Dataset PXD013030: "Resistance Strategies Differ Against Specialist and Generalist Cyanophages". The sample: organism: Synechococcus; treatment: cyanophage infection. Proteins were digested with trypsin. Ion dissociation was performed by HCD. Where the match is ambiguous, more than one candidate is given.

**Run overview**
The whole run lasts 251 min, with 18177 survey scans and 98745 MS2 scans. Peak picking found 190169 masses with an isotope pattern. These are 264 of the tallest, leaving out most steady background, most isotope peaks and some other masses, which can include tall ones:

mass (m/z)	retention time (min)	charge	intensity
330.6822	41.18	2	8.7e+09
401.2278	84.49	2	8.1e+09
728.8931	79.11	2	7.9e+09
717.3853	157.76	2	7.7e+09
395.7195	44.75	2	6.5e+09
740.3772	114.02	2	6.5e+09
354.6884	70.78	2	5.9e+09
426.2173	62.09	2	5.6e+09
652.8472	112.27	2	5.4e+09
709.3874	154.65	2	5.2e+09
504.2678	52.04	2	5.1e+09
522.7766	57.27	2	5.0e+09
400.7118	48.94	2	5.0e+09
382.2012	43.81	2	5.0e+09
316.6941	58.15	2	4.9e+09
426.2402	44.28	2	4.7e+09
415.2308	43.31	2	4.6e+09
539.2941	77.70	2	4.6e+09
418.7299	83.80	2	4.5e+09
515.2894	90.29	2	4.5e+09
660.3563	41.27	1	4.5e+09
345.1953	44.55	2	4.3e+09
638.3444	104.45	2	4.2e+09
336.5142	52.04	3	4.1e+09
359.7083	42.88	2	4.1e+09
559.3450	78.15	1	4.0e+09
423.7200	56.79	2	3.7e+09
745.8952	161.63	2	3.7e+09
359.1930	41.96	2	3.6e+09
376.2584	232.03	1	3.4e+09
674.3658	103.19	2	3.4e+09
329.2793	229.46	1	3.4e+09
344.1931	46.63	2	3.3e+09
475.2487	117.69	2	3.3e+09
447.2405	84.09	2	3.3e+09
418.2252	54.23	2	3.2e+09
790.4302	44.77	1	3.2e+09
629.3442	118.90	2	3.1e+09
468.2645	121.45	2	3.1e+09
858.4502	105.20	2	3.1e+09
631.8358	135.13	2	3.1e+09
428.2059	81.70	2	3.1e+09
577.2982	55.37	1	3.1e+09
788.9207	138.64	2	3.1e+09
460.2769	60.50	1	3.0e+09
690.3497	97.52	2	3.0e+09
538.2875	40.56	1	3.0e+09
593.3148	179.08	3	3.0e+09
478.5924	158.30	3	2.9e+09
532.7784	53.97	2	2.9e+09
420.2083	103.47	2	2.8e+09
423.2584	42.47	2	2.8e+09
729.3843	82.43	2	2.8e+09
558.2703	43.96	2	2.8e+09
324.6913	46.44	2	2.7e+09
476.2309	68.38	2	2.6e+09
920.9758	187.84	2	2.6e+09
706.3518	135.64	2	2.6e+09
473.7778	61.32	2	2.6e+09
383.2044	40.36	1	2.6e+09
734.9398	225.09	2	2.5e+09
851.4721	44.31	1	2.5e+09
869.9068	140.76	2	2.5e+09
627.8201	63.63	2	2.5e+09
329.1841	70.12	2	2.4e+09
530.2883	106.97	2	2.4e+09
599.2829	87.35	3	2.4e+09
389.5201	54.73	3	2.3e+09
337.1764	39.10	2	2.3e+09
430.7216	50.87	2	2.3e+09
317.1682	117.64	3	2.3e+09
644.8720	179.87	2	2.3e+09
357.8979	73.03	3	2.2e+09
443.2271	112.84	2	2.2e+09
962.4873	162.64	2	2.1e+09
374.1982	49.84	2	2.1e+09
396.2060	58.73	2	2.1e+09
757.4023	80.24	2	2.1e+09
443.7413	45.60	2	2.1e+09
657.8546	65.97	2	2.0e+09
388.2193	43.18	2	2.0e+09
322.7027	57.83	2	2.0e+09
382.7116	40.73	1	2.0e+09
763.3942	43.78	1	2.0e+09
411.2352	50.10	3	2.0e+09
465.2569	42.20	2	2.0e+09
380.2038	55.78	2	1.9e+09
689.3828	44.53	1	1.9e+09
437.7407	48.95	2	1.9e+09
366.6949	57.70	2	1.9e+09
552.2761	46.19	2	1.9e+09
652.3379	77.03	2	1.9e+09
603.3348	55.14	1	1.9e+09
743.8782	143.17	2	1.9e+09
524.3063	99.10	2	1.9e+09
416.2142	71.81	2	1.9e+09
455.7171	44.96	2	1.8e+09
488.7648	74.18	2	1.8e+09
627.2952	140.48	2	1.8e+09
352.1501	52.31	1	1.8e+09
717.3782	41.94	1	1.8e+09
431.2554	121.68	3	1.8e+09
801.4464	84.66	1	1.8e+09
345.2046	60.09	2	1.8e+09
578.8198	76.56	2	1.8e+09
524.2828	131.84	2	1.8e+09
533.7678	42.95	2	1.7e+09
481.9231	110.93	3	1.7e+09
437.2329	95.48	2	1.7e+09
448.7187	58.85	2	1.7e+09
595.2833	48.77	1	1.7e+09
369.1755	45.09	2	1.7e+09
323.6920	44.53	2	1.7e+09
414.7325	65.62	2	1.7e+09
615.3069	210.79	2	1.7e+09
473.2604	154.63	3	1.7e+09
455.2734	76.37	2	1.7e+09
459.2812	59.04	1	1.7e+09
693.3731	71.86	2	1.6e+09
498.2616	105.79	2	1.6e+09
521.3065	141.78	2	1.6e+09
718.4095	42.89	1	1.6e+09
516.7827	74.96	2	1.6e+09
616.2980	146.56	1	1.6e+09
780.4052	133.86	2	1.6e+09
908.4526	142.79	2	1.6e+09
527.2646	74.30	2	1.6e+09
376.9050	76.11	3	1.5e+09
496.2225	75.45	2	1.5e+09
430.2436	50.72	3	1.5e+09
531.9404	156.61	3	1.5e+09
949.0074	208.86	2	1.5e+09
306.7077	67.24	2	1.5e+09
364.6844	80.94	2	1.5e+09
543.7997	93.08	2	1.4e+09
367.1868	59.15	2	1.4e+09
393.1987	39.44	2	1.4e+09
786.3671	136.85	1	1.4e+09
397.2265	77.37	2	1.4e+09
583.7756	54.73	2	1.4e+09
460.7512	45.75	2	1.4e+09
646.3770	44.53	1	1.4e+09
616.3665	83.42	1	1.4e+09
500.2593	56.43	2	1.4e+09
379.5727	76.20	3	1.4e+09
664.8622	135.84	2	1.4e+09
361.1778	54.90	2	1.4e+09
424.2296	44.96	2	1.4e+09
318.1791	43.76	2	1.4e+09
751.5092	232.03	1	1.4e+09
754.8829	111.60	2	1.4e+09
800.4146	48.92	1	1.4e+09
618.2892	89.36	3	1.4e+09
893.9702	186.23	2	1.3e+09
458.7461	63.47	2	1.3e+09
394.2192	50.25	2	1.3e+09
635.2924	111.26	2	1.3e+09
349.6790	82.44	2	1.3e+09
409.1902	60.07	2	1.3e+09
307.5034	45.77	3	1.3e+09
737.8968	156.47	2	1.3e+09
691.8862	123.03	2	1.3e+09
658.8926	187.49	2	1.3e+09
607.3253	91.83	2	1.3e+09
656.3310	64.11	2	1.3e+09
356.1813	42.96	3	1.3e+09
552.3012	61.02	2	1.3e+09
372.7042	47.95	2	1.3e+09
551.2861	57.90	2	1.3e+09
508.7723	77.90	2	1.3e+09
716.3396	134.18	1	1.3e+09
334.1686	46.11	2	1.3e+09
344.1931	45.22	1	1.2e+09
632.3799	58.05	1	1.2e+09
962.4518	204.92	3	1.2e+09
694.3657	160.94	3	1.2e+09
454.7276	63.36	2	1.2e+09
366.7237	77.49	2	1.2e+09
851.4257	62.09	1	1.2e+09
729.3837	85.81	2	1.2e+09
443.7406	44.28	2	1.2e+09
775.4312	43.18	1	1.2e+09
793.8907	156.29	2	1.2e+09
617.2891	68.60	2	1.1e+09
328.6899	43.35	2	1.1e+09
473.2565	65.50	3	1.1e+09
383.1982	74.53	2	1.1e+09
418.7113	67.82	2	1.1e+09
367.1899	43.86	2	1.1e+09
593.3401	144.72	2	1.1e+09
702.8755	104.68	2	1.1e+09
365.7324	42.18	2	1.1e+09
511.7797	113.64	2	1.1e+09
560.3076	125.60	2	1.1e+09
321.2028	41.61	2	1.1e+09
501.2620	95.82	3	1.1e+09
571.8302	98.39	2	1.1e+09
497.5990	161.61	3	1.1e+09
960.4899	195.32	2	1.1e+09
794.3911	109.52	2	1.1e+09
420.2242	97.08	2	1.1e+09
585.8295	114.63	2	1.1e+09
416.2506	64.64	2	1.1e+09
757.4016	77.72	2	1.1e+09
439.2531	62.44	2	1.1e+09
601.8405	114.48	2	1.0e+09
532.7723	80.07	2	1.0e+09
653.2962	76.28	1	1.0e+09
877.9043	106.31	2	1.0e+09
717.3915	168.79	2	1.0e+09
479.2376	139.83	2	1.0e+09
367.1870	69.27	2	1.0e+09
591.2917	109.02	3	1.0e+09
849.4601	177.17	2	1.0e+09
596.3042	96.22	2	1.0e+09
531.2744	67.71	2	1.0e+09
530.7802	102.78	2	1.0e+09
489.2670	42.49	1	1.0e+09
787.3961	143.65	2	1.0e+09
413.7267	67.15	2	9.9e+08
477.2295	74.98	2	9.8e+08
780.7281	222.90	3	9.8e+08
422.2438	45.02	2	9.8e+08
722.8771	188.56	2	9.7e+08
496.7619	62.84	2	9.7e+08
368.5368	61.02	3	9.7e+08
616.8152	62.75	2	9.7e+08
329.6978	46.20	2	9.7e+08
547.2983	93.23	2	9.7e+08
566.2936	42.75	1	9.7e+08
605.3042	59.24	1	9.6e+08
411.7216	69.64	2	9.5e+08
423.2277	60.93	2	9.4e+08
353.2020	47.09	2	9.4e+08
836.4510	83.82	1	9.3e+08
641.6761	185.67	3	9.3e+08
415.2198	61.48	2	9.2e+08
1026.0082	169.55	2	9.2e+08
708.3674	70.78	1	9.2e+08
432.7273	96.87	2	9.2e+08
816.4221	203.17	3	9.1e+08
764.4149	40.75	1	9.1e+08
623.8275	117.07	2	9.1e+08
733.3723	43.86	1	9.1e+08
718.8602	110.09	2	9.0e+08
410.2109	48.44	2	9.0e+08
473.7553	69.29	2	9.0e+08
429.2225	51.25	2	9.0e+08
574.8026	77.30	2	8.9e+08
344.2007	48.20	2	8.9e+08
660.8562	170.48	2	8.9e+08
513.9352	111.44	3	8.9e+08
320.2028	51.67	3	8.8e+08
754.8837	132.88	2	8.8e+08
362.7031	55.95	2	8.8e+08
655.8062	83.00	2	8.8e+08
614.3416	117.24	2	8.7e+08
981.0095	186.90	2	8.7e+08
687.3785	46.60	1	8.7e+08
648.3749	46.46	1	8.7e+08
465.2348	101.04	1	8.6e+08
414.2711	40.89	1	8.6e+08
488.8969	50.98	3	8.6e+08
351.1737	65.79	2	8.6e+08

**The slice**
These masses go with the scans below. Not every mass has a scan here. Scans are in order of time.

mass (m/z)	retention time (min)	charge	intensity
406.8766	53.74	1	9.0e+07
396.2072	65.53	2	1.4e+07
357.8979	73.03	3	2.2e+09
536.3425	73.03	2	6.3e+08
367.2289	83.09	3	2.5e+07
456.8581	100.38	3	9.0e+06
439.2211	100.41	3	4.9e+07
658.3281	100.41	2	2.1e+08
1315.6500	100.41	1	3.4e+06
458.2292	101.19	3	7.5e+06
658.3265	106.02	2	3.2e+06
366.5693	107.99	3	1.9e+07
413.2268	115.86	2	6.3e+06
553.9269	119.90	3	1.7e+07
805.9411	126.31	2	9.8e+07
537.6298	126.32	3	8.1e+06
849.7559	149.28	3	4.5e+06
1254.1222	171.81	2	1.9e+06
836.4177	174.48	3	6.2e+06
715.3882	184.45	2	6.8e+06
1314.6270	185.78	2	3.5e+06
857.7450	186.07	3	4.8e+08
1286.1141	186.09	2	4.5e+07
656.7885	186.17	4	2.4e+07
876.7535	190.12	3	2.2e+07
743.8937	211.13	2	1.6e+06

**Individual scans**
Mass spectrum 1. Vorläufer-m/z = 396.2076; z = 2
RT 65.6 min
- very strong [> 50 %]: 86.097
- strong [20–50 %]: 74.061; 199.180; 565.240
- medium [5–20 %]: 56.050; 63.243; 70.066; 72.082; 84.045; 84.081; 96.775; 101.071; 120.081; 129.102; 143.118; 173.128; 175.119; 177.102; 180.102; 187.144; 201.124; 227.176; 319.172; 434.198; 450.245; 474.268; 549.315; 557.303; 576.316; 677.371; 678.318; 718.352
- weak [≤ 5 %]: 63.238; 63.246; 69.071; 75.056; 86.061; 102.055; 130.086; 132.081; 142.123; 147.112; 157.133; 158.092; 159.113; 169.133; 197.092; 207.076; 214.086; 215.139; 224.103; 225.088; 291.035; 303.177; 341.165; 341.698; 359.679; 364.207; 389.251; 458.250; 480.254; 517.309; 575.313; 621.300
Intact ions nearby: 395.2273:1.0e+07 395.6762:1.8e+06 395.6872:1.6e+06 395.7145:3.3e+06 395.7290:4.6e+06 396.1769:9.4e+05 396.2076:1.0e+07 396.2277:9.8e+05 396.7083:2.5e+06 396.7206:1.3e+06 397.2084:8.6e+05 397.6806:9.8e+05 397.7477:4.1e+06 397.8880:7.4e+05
Peaks accounted for: 175.119 (y1), 319.172 (y3), 434.198 (y4), 565.240 (y5), 678.318 (y6), 227.176 (b2), 158.092 (y1-NH3), 199.180 (a2), 86.097 (imm L/I)
Rank 1: ILMDGSR (moderate)

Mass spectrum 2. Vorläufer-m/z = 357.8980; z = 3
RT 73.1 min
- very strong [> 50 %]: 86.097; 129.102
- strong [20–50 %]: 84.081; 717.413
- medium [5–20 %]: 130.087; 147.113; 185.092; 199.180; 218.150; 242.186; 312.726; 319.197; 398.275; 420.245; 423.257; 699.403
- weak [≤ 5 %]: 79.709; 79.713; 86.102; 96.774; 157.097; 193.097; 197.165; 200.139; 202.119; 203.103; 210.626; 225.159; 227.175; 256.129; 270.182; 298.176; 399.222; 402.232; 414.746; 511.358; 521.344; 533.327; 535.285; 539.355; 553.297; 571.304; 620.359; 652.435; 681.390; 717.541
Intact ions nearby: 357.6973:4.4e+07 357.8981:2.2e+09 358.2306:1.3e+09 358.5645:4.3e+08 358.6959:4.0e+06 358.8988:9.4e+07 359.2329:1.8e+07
Peaks accounted for: 147.113 (y1), 218.150 (y2), 319.197 (y3), 420.245 (y4), 210.626 (y4++), 533.327 (y5), 620.359 (y6), 717.413 (y7), 423.257 (y8++), 227.175 (b2), 539.355 (b5), 270.182 (b5++), 652.435 (b6), 129.102 (y1-H2O), 130.087 (y1-NH3), 200.139 (y2-H2O), 402.232 (y4-H2O), 699.403 (y7-H2O), 414.746 (y8-NH3++), 521.344 (b5-H2O), 199.180 (a2), 511.358 (a5), 157.097 (internal PS-CO), 185.092 (internal PS), 203.103 (internal TT), 242.186 (internal LK), 298.176 (internal PSI), 399.222 (internal PSIT), 571.304 (internal PSITTA), 84.081 (imm K-NH3), 86.097 (imm L/I)
Rank 1: LLKPSITTAK (very strong)

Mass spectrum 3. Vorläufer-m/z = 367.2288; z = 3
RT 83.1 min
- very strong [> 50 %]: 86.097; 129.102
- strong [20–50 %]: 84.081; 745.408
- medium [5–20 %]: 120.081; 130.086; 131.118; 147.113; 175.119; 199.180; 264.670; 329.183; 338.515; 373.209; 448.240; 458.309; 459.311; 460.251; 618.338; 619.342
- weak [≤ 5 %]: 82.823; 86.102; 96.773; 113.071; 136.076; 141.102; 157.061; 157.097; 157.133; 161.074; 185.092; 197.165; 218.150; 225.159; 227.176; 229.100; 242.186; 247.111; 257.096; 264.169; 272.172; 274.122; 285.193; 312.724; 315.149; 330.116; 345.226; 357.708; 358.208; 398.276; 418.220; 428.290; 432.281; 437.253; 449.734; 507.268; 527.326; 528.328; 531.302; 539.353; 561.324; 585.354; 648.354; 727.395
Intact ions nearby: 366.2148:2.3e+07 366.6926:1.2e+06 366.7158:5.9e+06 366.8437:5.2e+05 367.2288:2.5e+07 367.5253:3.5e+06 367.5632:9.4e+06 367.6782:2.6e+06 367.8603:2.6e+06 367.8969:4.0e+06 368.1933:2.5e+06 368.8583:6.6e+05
Against scan 2, the neutral mass is about 27.99 Da heavier. The peaks in common include scan 2's b2, b5, y1 and y2. Moved by the same mass, divided by the ion's charge: scan 2's y4 to 448.240, y5 to 561.324, y6 to 648.354, y7 to 745.408, y8++ to 437.253.
Peaks accounted for: 147.113 (y1), 218.150 (y2), 448.240 (y4), 561.324 (y5), 648.354 (y6), 745.408 (y7), 373.209 (y7++), 437.253 (y8++), 227.176 (b2), 539.353 (b5), 129.102 (y1-H2O), 130.086 (y1-NH3), 329.183 (y3-H2O), 727.395 (y7-H2O), 199.180 (a2), 157.097 (internal PS-CO), 185.092 (internal PS), 242.186 (internal LK), 84.081 (imm K-NH3), 86.097 (imm L/I)
Rank 1: LLKPSITT(fo)AK (moderate); else LLKPSIT(fo)TAK (very weak)
The fragments leave the site open.

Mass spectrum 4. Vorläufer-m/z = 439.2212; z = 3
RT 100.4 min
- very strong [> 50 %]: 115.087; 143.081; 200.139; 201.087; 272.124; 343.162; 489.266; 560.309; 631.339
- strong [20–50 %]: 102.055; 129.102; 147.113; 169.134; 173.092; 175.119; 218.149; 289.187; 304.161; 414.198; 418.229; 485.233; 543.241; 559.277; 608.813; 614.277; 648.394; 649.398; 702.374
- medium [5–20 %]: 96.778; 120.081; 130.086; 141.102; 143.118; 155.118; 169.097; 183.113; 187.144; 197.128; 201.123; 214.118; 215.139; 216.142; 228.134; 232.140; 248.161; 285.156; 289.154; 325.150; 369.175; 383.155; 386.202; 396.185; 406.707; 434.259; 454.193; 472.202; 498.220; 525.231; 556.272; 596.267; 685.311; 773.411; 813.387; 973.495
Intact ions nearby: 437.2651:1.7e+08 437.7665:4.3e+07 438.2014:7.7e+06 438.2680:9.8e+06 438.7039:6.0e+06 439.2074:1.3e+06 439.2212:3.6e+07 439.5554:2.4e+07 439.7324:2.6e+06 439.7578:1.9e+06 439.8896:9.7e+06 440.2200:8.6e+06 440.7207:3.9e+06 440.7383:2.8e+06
Peaks accounted for: 147.113 (y1), 218.149 (y2), 289.187 (y3), 418.229 (y4), 489.266 (y5), 560.309 (y6), 631.339 (y7), 702.374 (y8), 773.411 (y9), 973.495 (y11), 143.081 (b2), 214.118 (b3), 343.162 (b4), 414.198 (b5), 543.241 (b6), 614.277 (b7), 685.311 (b8), 129.102 (y1-H2O), 130.086 (y1-NH3), 200.139 (y2-H2O), 201.123 (y2-NH3), 325.150 (b4-H2O), 396.185 (b5-H2O), 525.231 (b6-H2O), 596.267 (b7-H2O), 115.087 (a2), 386.202 (a5), 173.092 (internal AE-CO), 201.087 (internal AE), 272.124 (internal AAE), 285.156 (internal AAAA), 102.055 (imm E)
Rank 1: AAAEAEAAAAAEAAK (very strong)

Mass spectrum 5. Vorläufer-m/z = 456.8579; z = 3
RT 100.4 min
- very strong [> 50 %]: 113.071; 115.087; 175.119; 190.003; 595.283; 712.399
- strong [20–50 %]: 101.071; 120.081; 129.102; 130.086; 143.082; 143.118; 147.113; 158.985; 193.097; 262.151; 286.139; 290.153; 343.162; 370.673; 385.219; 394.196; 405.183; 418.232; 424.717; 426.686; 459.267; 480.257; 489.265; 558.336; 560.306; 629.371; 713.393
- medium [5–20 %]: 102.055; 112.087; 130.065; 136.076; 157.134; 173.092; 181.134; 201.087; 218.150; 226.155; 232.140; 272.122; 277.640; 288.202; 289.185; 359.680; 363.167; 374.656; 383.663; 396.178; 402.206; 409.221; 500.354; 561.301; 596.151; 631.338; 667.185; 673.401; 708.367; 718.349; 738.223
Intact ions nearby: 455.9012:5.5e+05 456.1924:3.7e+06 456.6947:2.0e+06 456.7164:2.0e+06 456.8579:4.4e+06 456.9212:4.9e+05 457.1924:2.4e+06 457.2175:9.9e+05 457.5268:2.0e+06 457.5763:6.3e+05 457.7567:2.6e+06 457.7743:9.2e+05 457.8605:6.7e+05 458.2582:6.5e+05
Against scan 4, the neutral mass is about 52.91 Da heavier. Recurring here: scan 4's b4, y1, y2, y3, y4, y5, y6 and y7. Moved by the same mass: scan 4's b6 to 596.151, b7 to 667.185, b8 to 738.223.
Peaks accounted for: 147.113 (y1), 218.150 (y2), 289.185 (y3), 418.232 (y4), 489.265 (y5), 560.306 (y6), 631.338 (y7), 143.082 (b2), 343.162 (b4), 596.151 (b6), 667.185 (b7), 738.223 (b8), 129.102 (y1-H2O), 130.086 (y1-NH3), 115.087 (a2), 272.122 (internal AAE), 102.055 (imm E)
Rank 1: AAAEAEAAAAAEAAK, carrying an iron(III) ion in place of three protons (+52.911 Da) at an undetermined site (strong)

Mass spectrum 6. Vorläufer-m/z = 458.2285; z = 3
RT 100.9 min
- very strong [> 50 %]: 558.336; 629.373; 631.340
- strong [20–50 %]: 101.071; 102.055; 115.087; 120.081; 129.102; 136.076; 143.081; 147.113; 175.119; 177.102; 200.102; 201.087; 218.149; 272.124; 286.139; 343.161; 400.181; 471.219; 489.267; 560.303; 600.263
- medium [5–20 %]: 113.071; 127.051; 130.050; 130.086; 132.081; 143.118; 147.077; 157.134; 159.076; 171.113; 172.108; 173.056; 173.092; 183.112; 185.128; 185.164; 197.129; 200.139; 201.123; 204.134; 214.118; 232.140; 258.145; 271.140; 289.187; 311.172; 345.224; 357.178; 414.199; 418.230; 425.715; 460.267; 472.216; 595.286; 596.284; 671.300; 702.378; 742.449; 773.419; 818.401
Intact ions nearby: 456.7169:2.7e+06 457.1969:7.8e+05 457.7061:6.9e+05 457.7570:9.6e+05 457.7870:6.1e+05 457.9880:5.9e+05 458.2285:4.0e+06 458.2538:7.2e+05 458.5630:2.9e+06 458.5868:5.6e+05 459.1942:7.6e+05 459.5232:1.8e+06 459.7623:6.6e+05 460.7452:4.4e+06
Relative to scan 4, the neutral mass is about 57.02 Da heavier. Shared peaks include scan 4's y2, y3, y4, y5, y6, y7, y8 and y9. Moved by the same mass: scan 4's b2 to 200.102, b3 to 271.140, b4 to 400.181, b5 to 471.219, b6 to 600.263.
Peaks accounted for: 147.113 (y1), 218.149 (y2), 289.187 (y3), 418.230 (y4), 489.267 (y5), 560.303 (y6), 631.340 (y7), 702.378 (y8), 773.419 (y9), 200.102 (b2), 271.140 (b3), 400.181 (b4), 471.219 (b5), 600.263 (b6), 671.300 (b7), 129.102 (y1-H2O), 130.086 (y1-NH3), 200.139 (y2-H2O), 201.123 (y2-NH3), 101.071 (a1), 172.108 (a2), 214.118 (internal AAA), 272.124 (internal AAE), 343.161 (internal AAEA), 102.055 (imm E)
Rank 1: (cam)-AAAEAEAAAAAEAAK (moderate)

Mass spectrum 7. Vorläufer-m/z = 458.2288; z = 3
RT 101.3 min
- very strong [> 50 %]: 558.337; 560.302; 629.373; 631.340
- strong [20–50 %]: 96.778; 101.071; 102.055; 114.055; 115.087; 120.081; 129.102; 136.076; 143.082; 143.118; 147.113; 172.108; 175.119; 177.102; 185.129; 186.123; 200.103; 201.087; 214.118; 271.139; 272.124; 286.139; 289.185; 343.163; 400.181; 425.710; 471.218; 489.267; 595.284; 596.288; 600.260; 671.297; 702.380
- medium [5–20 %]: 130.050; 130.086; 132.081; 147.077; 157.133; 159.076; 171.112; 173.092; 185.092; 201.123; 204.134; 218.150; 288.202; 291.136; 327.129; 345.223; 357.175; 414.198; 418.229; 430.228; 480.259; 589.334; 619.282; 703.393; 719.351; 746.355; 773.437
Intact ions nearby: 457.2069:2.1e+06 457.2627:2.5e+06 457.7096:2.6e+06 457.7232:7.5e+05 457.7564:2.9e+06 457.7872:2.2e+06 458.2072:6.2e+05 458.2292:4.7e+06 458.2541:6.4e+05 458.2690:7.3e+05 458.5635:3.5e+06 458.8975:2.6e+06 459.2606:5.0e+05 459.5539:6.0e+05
Compared with scan 4, the neutral mass is about 57.02 Da heavier. The peaks in common include scan 4's y1, y2, y3, y4, y5, y6, y7 and y8. Shifted by that mass: scan 4's b2 to 200.103, b3 to 271.139, b4 to 400.181, b5 to 471.218, b6 to 600.260.
Peaks accounted for: 147.113 (y1), 218.150 (y2), 289.185 (y3), 418.229 (y4), 489.267 (y5), 560.302 (y6), 631.340 (y7), 702.380 (y8), 200.103 (b2), 271.139 (b3), 400.181 (b4), 471.218 (b5), 600.260 (b6), 671.297 (b7), 129.102 (y1-H2O), 130.086 (y1-NH3), 201.123 (y2-NH3), 101.071 (a1), 172.108 (a2), 214.118 (internal AAA), 272.124 (internal AAE), 343.163 (internal AAEA), 102.055 (imm E)
Rank 1: (cam)-AAAEAEAAAAAEAAK (weak); else AAAE(cam)AEAAAAAEAAK (very weak)
The fragments leave the site open.

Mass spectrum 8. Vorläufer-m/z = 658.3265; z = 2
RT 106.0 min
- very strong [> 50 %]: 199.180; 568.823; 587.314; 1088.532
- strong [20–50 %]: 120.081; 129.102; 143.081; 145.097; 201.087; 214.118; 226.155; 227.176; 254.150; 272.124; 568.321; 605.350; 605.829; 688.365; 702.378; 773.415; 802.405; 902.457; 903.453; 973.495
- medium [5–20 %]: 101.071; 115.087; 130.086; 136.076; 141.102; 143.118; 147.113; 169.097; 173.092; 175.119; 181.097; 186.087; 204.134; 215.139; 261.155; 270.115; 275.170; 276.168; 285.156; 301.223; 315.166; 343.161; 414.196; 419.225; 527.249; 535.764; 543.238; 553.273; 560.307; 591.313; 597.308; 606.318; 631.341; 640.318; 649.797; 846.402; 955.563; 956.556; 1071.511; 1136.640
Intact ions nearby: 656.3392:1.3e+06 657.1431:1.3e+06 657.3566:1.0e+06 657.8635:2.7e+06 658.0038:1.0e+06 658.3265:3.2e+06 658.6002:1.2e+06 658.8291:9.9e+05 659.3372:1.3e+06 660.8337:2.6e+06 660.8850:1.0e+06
The same neutral mass as scan 4, at another charge, but 6 min later. The peaks in common include scan 4's b5, b6, y1, y6, y7, y8, y9 and y11.
Peaks accounted for: 147.113 (y1), 560.307 (y6), 631.341 (y7), 702.378 (y8), 773.415 (y9), 902.457 (y10), 973.495 (y11), 143.081 (b2), 214.118 (b3), 343.161 (b4), 414.196 (b5), 543.238 (b6), 129.102 (y1-H2O), 130.086 (y1-NH3), 115.087 (a2), 315.166 (a4)
Rank 1: AAAEAEAAAAAEAAK (very strong)

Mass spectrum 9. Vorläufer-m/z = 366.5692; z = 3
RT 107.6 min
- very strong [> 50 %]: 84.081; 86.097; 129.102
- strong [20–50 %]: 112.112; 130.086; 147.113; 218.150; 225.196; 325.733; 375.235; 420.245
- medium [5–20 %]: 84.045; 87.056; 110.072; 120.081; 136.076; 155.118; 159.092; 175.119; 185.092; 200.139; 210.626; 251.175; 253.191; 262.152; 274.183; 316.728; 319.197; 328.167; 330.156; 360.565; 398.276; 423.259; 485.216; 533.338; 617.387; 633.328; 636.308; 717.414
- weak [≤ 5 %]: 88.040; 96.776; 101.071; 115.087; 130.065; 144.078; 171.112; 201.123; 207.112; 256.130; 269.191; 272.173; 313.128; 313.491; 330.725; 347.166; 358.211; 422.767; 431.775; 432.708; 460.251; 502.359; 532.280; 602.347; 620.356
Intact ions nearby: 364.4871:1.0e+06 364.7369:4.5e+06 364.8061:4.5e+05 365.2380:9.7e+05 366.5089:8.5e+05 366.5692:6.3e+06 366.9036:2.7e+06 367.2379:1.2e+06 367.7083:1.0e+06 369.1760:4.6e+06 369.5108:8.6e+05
Relative to scan 2, the neutral mass is about 26.01 Da heavier. Recurring here: scan 2's y1, y2, y3, y4, y4++, y6, y7 and y8++. Shifted by that mass: that scan's b2 to 253.191.
Peaks accounted for: 147.113 (y1), 218.150 (y2), 319.197 (y3), 420.245 (y4), 210.626 (y4++), 620.356 (y6), 717.414 (y7), 423.259 (y8++), 253.191 (b2), 129.102 (y1-H2O), 130.086 (y1-NH3), 200.139 (y2-H2O), 201.123 (y2-NH3), 602.347 (y6-H2O), 274.183 (b5-H2O++), 330.725 (b6-H2O++), 431.775 (b8-H2O++), 112.112 (a1), 225.196 (a2), 360.565 (parent-H2O+++), 185.092 (internal PS), 84.081 (imm K-NH3), 86.097 (imm L/I)
Rank 1: (+26)-LLKPSITTAK (moderate)

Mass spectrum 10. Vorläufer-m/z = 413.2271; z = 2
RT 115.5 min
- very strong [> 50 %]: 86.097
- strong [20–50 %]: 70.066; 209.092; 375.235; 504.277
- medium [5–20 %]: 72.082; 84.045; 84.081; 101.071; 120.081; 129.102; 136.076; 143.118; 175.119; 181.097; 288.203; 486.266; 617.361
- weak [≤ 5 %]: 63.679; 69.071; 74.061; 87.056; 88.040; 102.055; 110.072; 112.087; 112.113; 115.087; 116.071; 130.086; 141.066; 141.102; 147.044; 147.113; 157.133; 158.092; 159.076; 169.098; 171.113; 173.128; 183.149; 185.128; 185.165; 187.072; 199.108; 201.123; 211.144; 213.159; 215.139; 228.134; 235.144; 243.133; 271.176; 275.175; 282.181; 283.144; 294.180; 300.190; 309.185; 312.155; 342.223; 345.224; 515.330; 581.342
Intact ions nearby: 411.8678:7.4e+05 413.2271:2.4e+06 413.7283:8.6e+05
Peaks accounted for: 175.119 (y1), 288.203 (y2), 375.235 (y3), 504.277 (y4), 617.361 (y5), 309.185 (y5++), 209.092 (b2), 158.092 (y1-NH3), 271.176 (y2-NH3), 486.266 (y4-H2O), 84.045 (a1), 181.097 (a2), 294.180 (a3), 173.128 (internal SL-CO), 183.149 (internal PI-CO), 201.123 (internal SL), 211.144 (internal PI), 215.139 (internal IE-CO), 243.133 (internal IE), 70.066 (imm P), 86.097 (imm L/I), 101.071 (imm Q), 102.055 (imm E), 112.087 (imm R-NH3)
Rank 1: (pyro)-QPIESLR (very strong)

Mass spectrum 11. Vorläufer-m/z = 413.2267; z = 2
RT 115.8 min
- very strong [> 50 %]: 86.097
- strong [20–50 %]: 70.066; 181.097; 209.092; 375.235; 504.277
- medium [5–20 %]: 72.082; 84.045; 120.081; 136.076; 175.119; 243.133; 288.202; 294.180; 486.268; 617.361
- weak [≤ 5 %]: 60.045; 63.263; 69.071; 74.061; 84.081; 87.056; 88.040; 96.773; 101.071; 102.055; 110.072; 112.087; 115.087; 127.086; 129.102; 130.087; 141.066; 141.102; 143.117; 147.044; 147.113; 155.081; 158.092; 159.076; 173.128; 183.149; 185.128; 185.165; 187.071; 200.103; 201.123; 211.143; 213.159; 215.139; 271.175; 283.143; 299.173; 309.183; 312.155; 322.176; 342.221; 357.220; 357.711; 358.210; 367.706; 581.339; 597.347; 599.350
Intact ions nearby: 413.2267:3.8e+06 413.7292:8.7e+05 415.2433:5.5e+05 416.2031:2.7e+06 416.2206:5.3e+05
The same precursor as scan 10 and at about the same time. Shared peaks include scan 10's b2, y1, y2, y3, y4, y5 and y5++.
Peaks accounted for: 175.119 (y1), 288.202 (y2), 375.235 (y3), 504.277 (y4), 617.361 (y5), 309.183 (y5++), 357.711 (y6++), 209.092 (b2), 322.176 (b3), 158.092 (y1-NH3), 271.175 (y2-NH3), 357.220 (y3-H2O), 358.210 (y3-NH3), 486.268 (y4-H2O), 599.350 (y5-H2O), 84.045 (a1), 181.097 (a2), 294.180 (a3), 173.128 (internal SL-CO), 183.149 (internal PI-CO), 201.123 (internal SL), 211.143 (internal PI), 215.139 (internal IE-CO), 243.133 (internal IE), 60.045 (imm S), 70.066 (imm P), 86.097 (imm L/I), 101.071 (imm Q), 102.055 (imm E), 112.087 (imm R-NH3)
Rank 1: (pyro)-QPIESLR (very strong)

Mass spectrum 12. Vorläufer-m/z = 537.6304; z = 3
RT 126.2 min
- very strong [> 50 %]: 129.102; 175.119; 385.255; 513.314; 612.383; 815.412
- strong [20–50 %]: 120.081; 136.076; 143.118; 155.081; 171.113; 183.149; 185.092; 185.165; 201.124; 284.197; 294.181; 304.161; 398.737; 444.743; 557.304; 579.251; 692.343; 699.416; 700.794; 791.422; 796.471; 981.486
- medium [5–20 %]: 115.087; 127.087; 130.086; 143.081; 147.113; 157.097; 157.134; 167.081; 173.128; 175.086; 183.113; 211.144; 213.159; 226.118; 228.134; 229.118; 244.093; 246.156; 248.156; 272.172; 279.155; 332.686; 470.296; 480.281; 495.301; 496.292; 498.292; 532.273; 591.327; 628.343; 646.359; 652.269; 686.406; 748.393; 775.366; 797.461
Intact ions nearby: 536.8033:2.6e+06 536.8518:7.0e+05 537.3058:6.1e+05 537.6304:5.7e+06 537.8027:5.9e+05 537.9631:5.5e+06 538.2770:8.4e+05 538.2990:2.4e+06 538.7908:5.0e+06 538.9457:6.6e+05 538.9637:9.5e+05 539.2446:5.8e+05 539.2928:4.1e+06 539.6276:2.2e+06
Peaks accounted for: 175.119 (y1), 385.255 (y3), 513.314 (y4), 612.383 (y5), 699.416 (y6), 796.471 (y7), 398.737 (y7++), 557.304 (y10++), 211.144 (b2), 498.292 (b5), 815.412 (b8), 495.301 (y4-H2O), 496.292 (y4-NH3), 294.181 (b3-H2O), 480.281 (b5-H2O), 981.486 (b10-H2O), 183.149 (a2), 284.197 (a3), 470.296 (a5), 157.097 (internal PS-CO), 167.081 (internal PS-H2O), 173.128 (internal VT-CO), 183.113 (internal VT-H2O), 185.092 (internal PS), 201.124 (internal VT), 226.118 (internal QP), 228.134 (internal VQ)
Rank 1: LPTSVTTDPSVQPLR (very strong)

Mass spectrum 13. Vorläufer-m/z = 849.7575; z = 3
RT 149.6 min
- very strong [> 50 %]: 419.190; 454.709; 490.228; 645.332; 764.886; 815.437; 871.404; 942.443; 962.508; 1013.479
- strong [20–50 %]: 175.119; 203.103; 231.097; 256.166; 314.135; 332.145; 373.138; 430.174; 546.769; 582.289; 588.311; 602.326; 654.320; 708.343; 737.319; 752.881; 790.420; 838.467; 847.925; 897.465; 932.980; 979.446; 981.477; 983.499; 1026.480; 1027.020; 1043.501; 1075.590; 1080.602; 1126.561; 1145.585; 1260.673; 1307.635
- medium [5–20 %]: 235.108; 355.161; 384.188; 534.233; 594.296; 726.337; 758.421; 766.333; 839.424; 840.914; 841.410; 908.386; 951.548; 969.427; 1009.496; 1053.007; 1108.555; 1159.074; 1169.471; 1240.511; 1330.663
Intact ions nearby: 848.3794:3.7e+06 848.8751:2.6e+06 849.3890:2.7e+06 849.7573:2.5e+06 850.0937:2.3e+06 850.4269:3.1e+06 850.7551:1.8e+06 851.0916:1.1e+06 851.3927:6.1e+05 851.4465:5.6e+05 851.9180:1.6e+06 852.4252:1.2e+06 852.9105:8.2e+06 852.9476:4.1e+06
Peaks accounted for: 175.119 (y1), 588.311 (y5), 645.332 (y6), 758.421 (y7), 815.437 (y8), 962.508 (y9), 1075.590 (y10), 602.326 (y11++), 1260.673 (y12), 752.881 (y14++), 1043.501 (b9), 1026.480 (b9-NH3), 430.174 (internal PM(ox)GQ)
Rank 1: IDTEKDINNPM(ox)GQLFGLGPSTQR (weak)

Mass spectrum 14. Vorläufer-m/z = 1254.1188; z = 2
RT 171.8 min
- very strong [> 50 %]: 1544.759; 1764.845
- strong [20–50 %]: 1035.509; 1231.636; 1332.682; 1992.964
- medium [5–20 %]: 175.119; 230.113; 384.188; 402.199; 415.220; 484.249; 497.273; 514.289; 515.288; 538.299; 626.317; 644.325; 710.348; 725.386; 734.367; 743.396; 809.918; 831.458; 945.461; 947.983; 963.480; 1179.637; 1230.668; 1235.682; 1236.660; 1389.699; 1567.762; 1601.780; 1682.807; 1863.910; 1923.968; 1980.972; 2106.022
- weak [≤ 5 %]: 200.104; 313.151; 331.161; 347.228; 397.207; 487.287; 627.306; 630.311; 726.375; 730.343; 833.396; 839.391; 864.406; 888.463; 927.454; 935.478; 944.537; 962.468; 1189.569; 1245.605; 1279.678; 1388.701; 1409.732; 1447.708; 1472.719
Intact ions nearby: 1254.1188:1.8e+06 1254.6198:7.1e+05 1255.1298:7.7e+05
Peaks accounted for: none
Rank 1: none found

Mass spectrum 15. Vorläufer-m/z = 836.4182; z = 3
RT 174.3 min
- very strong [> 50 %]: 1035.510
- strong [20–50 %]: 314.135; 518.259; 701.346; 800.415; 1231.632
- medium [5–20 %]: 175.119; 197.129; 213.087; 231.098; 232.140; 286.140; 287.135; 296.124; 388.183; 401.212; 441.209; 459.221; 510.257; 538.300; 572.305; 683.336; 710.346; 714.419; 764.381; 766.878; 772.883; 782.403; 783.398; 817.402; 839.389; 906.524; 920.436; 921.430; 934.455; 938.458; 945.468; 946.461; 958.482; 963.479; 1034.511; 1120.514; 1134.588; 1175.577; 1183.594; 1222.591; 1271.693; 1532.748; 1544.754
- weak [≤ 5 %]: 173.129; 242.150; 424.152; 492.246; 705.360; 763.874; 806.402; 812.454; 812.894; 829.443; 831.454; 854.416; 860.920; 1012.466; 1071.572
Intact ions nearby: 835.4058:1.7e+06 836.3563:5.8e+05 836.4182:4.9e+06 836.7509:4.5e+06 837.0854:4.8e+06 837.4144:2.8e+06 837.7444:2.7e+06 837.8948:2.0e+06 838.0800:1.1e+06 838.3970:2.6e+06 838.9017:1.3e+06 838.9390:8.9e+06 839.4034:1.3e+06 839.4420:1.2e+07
Peaks accounted for: 175.119 (y1), 538.300 (y4), 710.346 (y6), 839.389 (y7), 938.458 (y8), 1035.510 (y9), 518.259 (y9++), 1134.588 (y10), 1231.632 (y11), 1544.754 (y14), 772.883 (y14++), 854.416 (y15++), 287.135 (b2), 388.183 (b3), 459.221 (b4), 572.305 (b5), 701.346 (b6), 800.415 (b7), 963.479 (b8), 921.430 (y8-NH3), 763.874 (y14-H2O++), 441.209 (b4-H2O), 683.336 (b6-H2O), 782.403 (b7-H2O), 945.468 (b8-H2O), 946.461 (b8-NH3), 197.129 (internal PV), 213.087 (internal PD), 286.140 (internal VEG), 296.124 (internal PDT-H2O), 314.135 (internal PDT), 510.257 (internal PDTPV), 764.381 (y14-H2O++ isotope)
Rank 1: (cam)-TQTAIEVYPDTPVPVEGDYSLR (moderate)

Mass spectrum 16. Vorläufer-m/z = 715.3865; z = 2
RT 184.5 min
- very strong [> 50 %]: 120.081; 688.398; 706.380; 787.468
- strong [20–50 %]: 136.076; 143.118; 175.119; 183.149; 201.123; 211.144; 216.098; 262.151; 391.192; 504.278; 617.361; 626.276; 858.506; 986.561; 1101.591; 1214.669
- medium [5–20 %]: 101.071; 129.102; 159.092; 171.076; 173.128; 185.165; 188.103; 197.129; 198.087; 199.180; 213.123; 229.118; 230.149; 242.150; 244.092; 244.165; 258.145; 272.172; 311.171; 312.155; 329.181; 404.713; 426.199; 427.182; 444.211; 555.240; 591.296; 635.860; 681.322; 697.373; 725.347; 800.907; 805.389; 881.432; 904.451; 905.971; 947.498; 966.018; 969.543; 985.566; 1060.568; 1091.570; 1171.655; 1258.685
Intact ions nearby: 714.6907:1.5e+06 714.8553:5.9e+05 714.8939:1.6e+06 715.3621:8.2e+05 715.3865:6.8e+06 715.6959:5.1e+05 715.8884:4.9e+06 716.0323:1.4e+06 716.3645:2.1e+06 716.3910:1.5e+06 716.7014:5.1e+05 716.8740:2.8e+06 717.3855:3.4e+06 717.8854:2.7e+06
Peaks accounted for: 175.119 (y1), 262.151 (y2), 391.192 (y3), 504.278 (y4), 617.361 (y5), 688.398 (y6), 787.468 (y7), 858.506 (y8), 986.561 (y9), 1101.591 (y10), 1214.669 (y11), 216.098 (b2), 329.181 (b3), 444.211 (b4), 969.543 (y9-NH3), 198.087 (b2-H2O), 311.171 (b3-H2O), 312.155 (b3-NH3), 426.199 (b4-H2O), 427.182 (b4-NH3), 555.240 (b5-NH3), 626.276 (b6-NH3), 725.347 (b7-NH3), 101.071 (a1), 188.103 (a2), 706.380 (parent-H2O++), 173.128 (internal SL-CO), 201.123 (internal SL), 229.118 (internal LD), 242.150 (internal AVA), 244.092 (internal DQ)
Rank 1: QSLDQAVALLESR (very strong)

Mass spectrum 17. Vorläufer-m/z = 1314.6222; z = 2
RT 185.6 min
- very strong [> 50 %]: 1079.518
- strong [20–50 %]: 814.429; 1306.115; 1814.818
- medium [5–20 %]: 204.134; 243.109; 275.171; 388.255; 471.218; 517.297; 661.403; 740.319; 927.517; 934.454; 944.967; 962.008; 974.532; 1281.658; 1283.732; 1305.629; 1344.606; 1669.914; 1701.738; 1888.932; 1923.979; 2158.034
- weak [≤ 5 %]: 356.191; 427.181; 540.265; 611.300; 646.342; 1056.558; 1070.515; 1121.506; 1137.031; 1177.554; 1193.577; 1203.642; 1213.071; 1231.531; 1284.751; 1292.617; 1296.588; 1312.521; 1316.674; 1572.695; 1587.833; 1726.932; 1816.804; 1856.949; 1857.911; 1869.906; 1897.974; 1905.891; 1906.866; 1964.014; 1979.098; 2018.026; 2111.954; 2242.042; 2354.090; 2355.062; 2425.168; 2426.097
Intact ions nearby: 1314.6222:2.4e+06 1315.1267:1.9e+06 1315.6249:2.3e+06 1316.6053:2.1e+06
Peaks accounted for: none
Rank 1: no peptide assigned

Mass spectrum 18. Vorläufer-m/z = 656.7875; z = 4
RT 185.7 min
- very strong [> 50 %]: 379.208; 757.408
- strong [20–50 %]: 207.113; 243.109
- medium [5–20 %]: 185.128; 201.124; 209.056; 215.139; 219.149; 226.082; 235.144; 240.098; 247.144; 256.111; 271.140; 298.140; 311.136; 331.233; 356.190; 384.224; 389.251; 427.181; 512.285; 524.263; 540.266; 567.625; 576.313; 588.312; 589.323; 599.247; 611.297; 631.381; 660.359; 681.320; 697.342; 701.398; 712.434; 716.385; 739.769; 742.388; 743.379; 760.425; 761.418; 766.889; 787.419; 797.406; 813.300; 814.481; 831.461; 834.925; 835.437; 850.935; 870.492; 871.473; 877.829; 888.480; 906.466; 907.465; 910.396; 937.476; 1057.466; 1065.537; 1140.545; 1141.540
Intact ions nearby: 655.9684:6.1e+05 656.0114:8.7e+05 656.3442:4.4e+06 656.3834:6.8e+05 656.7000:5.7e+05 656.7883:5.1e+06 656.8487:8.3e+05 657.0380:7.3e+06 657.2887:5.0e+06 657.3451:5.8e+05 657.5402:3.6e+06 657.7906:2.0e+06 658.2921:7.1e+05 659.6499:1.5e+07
Peaks accounted for: 331.233 (y3), 589.323 (y5), 660.359 (y6), 757.408 (y7), 379.208 (y7++), 870.492 (y8), 611.297 (y16+++), 243.109 (b2), 356.190 (b3), 739.769 (b13++), 813.300 (b14++), 877.829 (b15++), 201.124 (y2-NH3), 907.465 (y16-H2O++), 226.082 (b2-NH3), 298.140 (internal PAE), 427.181 (internal PAEE), 540.266 (internal PAEEL)
Rank 1: NQIDPGDGEDRDLFELPAEELAK with an iron(III) ion in place of three protons (+52.911 Da); the site is not settled (weak)

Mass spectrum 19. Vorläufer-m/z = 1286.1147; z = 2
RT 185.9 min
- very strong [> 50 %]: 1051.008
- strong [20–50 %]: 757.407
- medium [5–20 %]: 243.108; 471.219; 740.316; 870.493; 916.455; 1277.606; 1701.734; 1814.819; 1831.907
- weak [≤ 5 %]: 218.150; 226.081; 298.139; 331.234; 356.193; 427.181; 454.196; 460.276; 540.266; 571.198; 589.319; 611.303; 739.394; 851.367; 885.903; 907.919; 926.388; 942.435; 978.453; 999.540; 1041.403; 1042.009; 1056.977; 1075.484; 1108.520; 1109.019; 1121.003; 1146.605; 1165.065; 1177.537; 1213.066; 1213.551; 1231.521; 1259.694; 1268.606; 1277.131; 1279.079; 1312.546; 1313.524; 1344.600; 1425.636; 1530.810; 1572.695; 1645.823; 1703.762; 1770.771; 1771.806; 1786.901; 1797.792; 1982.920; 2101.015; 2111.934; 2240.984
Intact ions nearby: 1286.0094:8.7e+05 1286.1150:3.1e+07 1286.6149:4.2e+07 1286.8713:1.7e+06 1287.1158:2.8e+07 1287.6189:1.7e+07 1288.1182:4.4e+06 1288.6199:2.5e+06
Peaks accounted for: 218.150 (y2), 331.234 (y3), 460.276 (y4), 589.319 (y5), 757.407 (y7), 870.493 (y8), 999.540 (y9), 1146.605 (y10), 1259.694 (y11), 1530.810 (y13), 1645.823 (y14), 1831.907 (y16), 916.455 (y16++), 2101.015 (y19), 1051.008 (y19++), 1108.520 (y20++), 1165.065 (y21++), 243.108 (b2), 356.193 (b3), 471.219 (b4), 740.316 (b7), 926.388 (b9), 1041.403 (b10), 1312.546 (b12), 1425.636 (b13), 1572.695 (b14), 1701.734 (b15), 851.367 (b15++), 1814.819 (b16), 907.919 (b16++), 1982.920 (b18), 2111.934 (b19), 2240.984 (b20), 1121.003 (b20++), 1177.537 (b21++), 1213.066 (b22++), 739.394 (y7-H2O), 1042.009 (y19-H2O++), 226.081 (b2-NH3), 454.196 (b4-NH3), 1797.792 (b16-NH3), 1277.606 (parent-NH3++), 298.139 (internal PAE), 427.181 (internal PAEE), 540.266 (internal PAEEL), 571.198 (internal PGDGED), 611.303 (internal PAEELA), 1109.019 (y20++ isotope)
Rank 1: NQIDPGDGEDRDLFELPAEELAK (very strong)

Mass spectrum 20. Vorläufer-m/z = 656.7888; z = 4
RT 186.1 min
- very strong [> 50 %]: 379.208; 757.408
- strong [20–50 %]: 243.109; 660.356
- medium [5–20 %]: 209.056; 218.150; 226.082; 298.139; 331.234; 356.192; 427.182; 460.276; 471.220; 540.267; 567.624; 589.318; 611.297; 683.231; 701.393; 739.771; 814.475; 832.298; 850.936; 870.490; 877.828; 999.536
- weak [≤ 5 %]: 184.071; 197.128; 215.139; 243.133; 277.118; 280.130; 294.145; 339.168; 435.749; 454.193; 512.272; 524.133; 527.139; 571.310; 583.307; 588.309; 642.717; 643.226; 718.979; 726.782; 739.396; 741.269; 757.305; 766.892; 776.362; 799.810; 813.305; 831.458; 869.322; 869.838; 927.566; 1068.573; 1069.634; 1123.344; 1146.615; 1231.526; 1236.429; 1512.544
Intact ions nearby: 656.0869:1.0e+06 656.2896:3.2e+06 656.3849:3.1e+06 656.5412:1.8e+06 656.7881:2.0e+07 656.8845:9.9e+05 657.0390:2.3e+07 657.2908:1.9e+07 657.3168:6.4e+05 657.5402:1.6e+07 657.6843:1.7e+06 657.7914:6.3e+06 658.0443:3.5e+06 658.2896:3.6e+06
Against scan 19, the neutral mass is about 52.91 Da heavier. Shared peaks include that scan's b4, y2, y3, y4, y5, y7, y8 and y9. Shifted by that mass, divided by the ion's charge: scan 19's b15++ to 877.828.
Peaks accounted for: 218.150 (y2), 331.234 (y3), 460.276 (y4), 589.318 (y5), 660.356 (y6), 757.408 (y7), 379.208 (y7++), 870.490 (y8), 435.749 (y8++), 999.536 (y9), 243.109 (b2), 356.192 (b3), 471.220 (b4), 683.231 (b12++), 739.771 (b13++), 813.305 (b14++), 877.828 (b15++), 571.310 (y5-H2O), 739.396 (y7-H2O), 226.082 (b2-NH3), 339.168 (b3-NH3), 454.193 (b4-NH3), 215.139 (internal EL-CO), 243.133 (internal EL), 277.118 (internal FE), 280.130 (internal PAE-H2O), 298.139 (internal PAE), 427.182 (internal PAEE), 540.267 (internal PAEEL)
Rank 1: NQIDPGDGEDRDLFELPAEELAK and an iron(III) ion in place of three protons (+52.911 Da), position not fixed by the fragments (strong)

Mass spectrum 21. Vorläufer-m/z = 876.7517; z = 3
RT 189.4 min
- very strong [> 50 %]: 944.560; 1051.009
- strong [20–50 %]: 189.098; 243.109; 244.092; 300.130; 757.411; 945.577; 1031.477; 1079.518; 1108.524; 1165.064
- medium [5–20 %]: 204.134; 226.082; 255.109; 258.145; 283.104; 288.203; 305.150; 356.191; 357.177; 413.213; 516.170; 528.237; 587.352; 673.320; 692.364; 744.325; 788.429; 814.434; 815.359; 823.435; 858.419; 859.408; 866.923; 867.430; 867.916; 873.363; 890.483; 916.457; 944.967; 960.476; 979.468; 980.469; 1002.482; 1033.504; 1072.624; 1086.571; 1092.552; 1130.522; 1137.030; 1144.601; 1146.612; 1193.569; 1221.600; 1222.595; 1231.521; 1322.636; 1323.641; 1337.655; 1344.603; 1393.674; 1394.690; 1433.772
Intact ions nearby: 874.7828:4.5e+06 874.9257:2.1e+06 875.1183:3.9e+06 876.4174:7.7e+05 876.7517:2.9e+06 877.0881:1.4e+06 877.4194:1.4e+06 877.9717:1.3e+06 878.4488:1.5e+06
Peaks accounted for: 757.411 (y7), 1146.612 (y10), 823.435 (y14++), 916.457 (y16++), 1002.482 (y18++), 1051.009 (y19++), 1108.524 (y20++), 1165.064 (y21++), 300.130 (b2), 413.213 (b3), 528.237 (b4), 815.359 (b14++), 283.104 (b2-NH3), 357.177 (internal QID)
Rank 1: (cam)-NQIDPGDGEDRDLFELPAEELAK (very weak)

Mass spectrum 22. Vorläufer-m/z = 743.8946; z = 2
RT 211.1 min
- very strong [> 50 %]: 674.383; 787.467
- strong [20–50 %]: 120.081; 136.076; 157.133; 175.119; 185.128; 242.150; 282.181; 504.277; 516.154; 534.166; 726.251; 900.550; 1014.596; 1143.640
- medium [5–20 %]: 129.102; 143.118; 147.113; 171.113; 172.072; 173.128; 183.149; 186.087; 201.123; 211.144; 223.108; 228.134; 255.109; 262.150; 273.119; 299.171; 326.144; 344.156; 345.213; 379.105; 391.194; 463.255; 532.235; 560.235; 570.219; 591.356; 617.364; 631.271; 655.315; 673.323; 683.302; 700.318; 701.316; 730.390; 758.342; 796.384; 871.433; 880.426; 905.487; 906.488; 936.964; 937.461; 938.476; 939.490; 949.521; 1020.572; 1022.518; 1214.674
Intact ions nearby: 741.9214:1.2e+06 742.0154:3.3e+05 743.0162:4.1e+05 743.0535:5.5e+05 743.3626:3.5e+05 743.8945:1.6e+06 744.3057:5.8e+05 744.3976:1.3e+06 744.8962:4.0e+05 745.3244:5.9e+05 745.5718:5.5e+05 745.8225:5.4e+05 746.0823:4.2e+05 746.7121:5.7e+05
Relative to scan 16, the neutral mass is about 57.02 Da heavier. Recurring here: scan 16's y1, y2, y3, y4, y5, y7 and y11. Shifted by that mass: that scan's b2 to 273.119.
Peaks accounted for: 175.119 (y1), 262.150 (y2), 391.194 (y3), 504.277 (y4), 617.364 (y5), 787.467 (y7), 1214.674 (y11), 186.087 (b1), 273.119 (b2), 255.109 (b2-H2O), 683.302 (b6-NH3), 242.150 (internal AVA), 299.171 (internal QAV)
Rank 1: (cam)-QSLDQAVALLESR (strong)

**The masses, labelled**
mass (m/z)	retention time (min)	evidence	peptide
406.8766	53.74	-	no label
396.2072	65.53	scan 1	ILMDGSR (uncertain)
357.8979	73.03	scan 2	LLKPSITTAK
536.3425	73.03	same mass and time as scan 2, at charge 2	LLKPSITTAK
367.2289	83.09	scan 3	LLKPSITT(fo)AK (site uncertain)
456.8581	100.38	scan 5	AAAEAEAAAAAEAAK, carrying an iron(III) ion in place of three protons (+52.911 Da) at an undetermined site
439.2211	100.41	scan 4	AAAEAEAAAAAEAAK
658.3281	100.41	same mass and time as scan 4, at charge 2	AAAEAEAAAAAEAAK
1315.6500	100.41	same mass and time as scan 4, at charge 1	AAAEAEAAAAAEAAK
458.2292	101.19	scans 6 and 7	(cam)-AAAEAEAAAAAEAAK (uncertain)
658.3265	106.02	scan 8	AAAEAEAAAAAEAAK
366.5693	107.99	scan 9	(+26)-LLKPSITTAK (uncertain)
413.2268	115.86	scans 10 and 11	(pyro)-QPIESLR
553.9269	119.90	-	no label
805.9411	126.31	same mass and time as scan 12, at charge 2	LPTSVTTDPSVQPLR
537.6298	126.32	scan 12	LPTSVTTDPSVQPLR
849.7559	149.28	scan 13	IDTEKDINNPM(ox)GQLFGLGPSTQR (only a guess)
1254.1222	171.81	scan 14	no label
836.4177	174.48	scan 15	(cam)-TQTAIEVYPDTPVPVEGDYSLR (uncertain)
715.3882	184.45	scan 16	QSLDQAVALLESR
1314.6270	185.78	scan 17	no label
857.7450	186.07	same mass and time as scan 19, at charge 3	NQIDPGDGEDRDLFELPAEELAK
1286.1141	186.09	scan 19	NQIDPGDGEDRDLFELPAEELAK
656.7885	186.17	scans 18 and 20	NQIDPGDGEDRDLFELPAEELAK plus an iron(III) ion in place of three protons (+52.911 Da), site not determined
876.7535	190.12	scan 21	(cam)-NQIDPGDGEDRDLFELPAEELAK (only a guess)
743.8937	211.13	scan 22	(cam)-QSLDQAVALLESR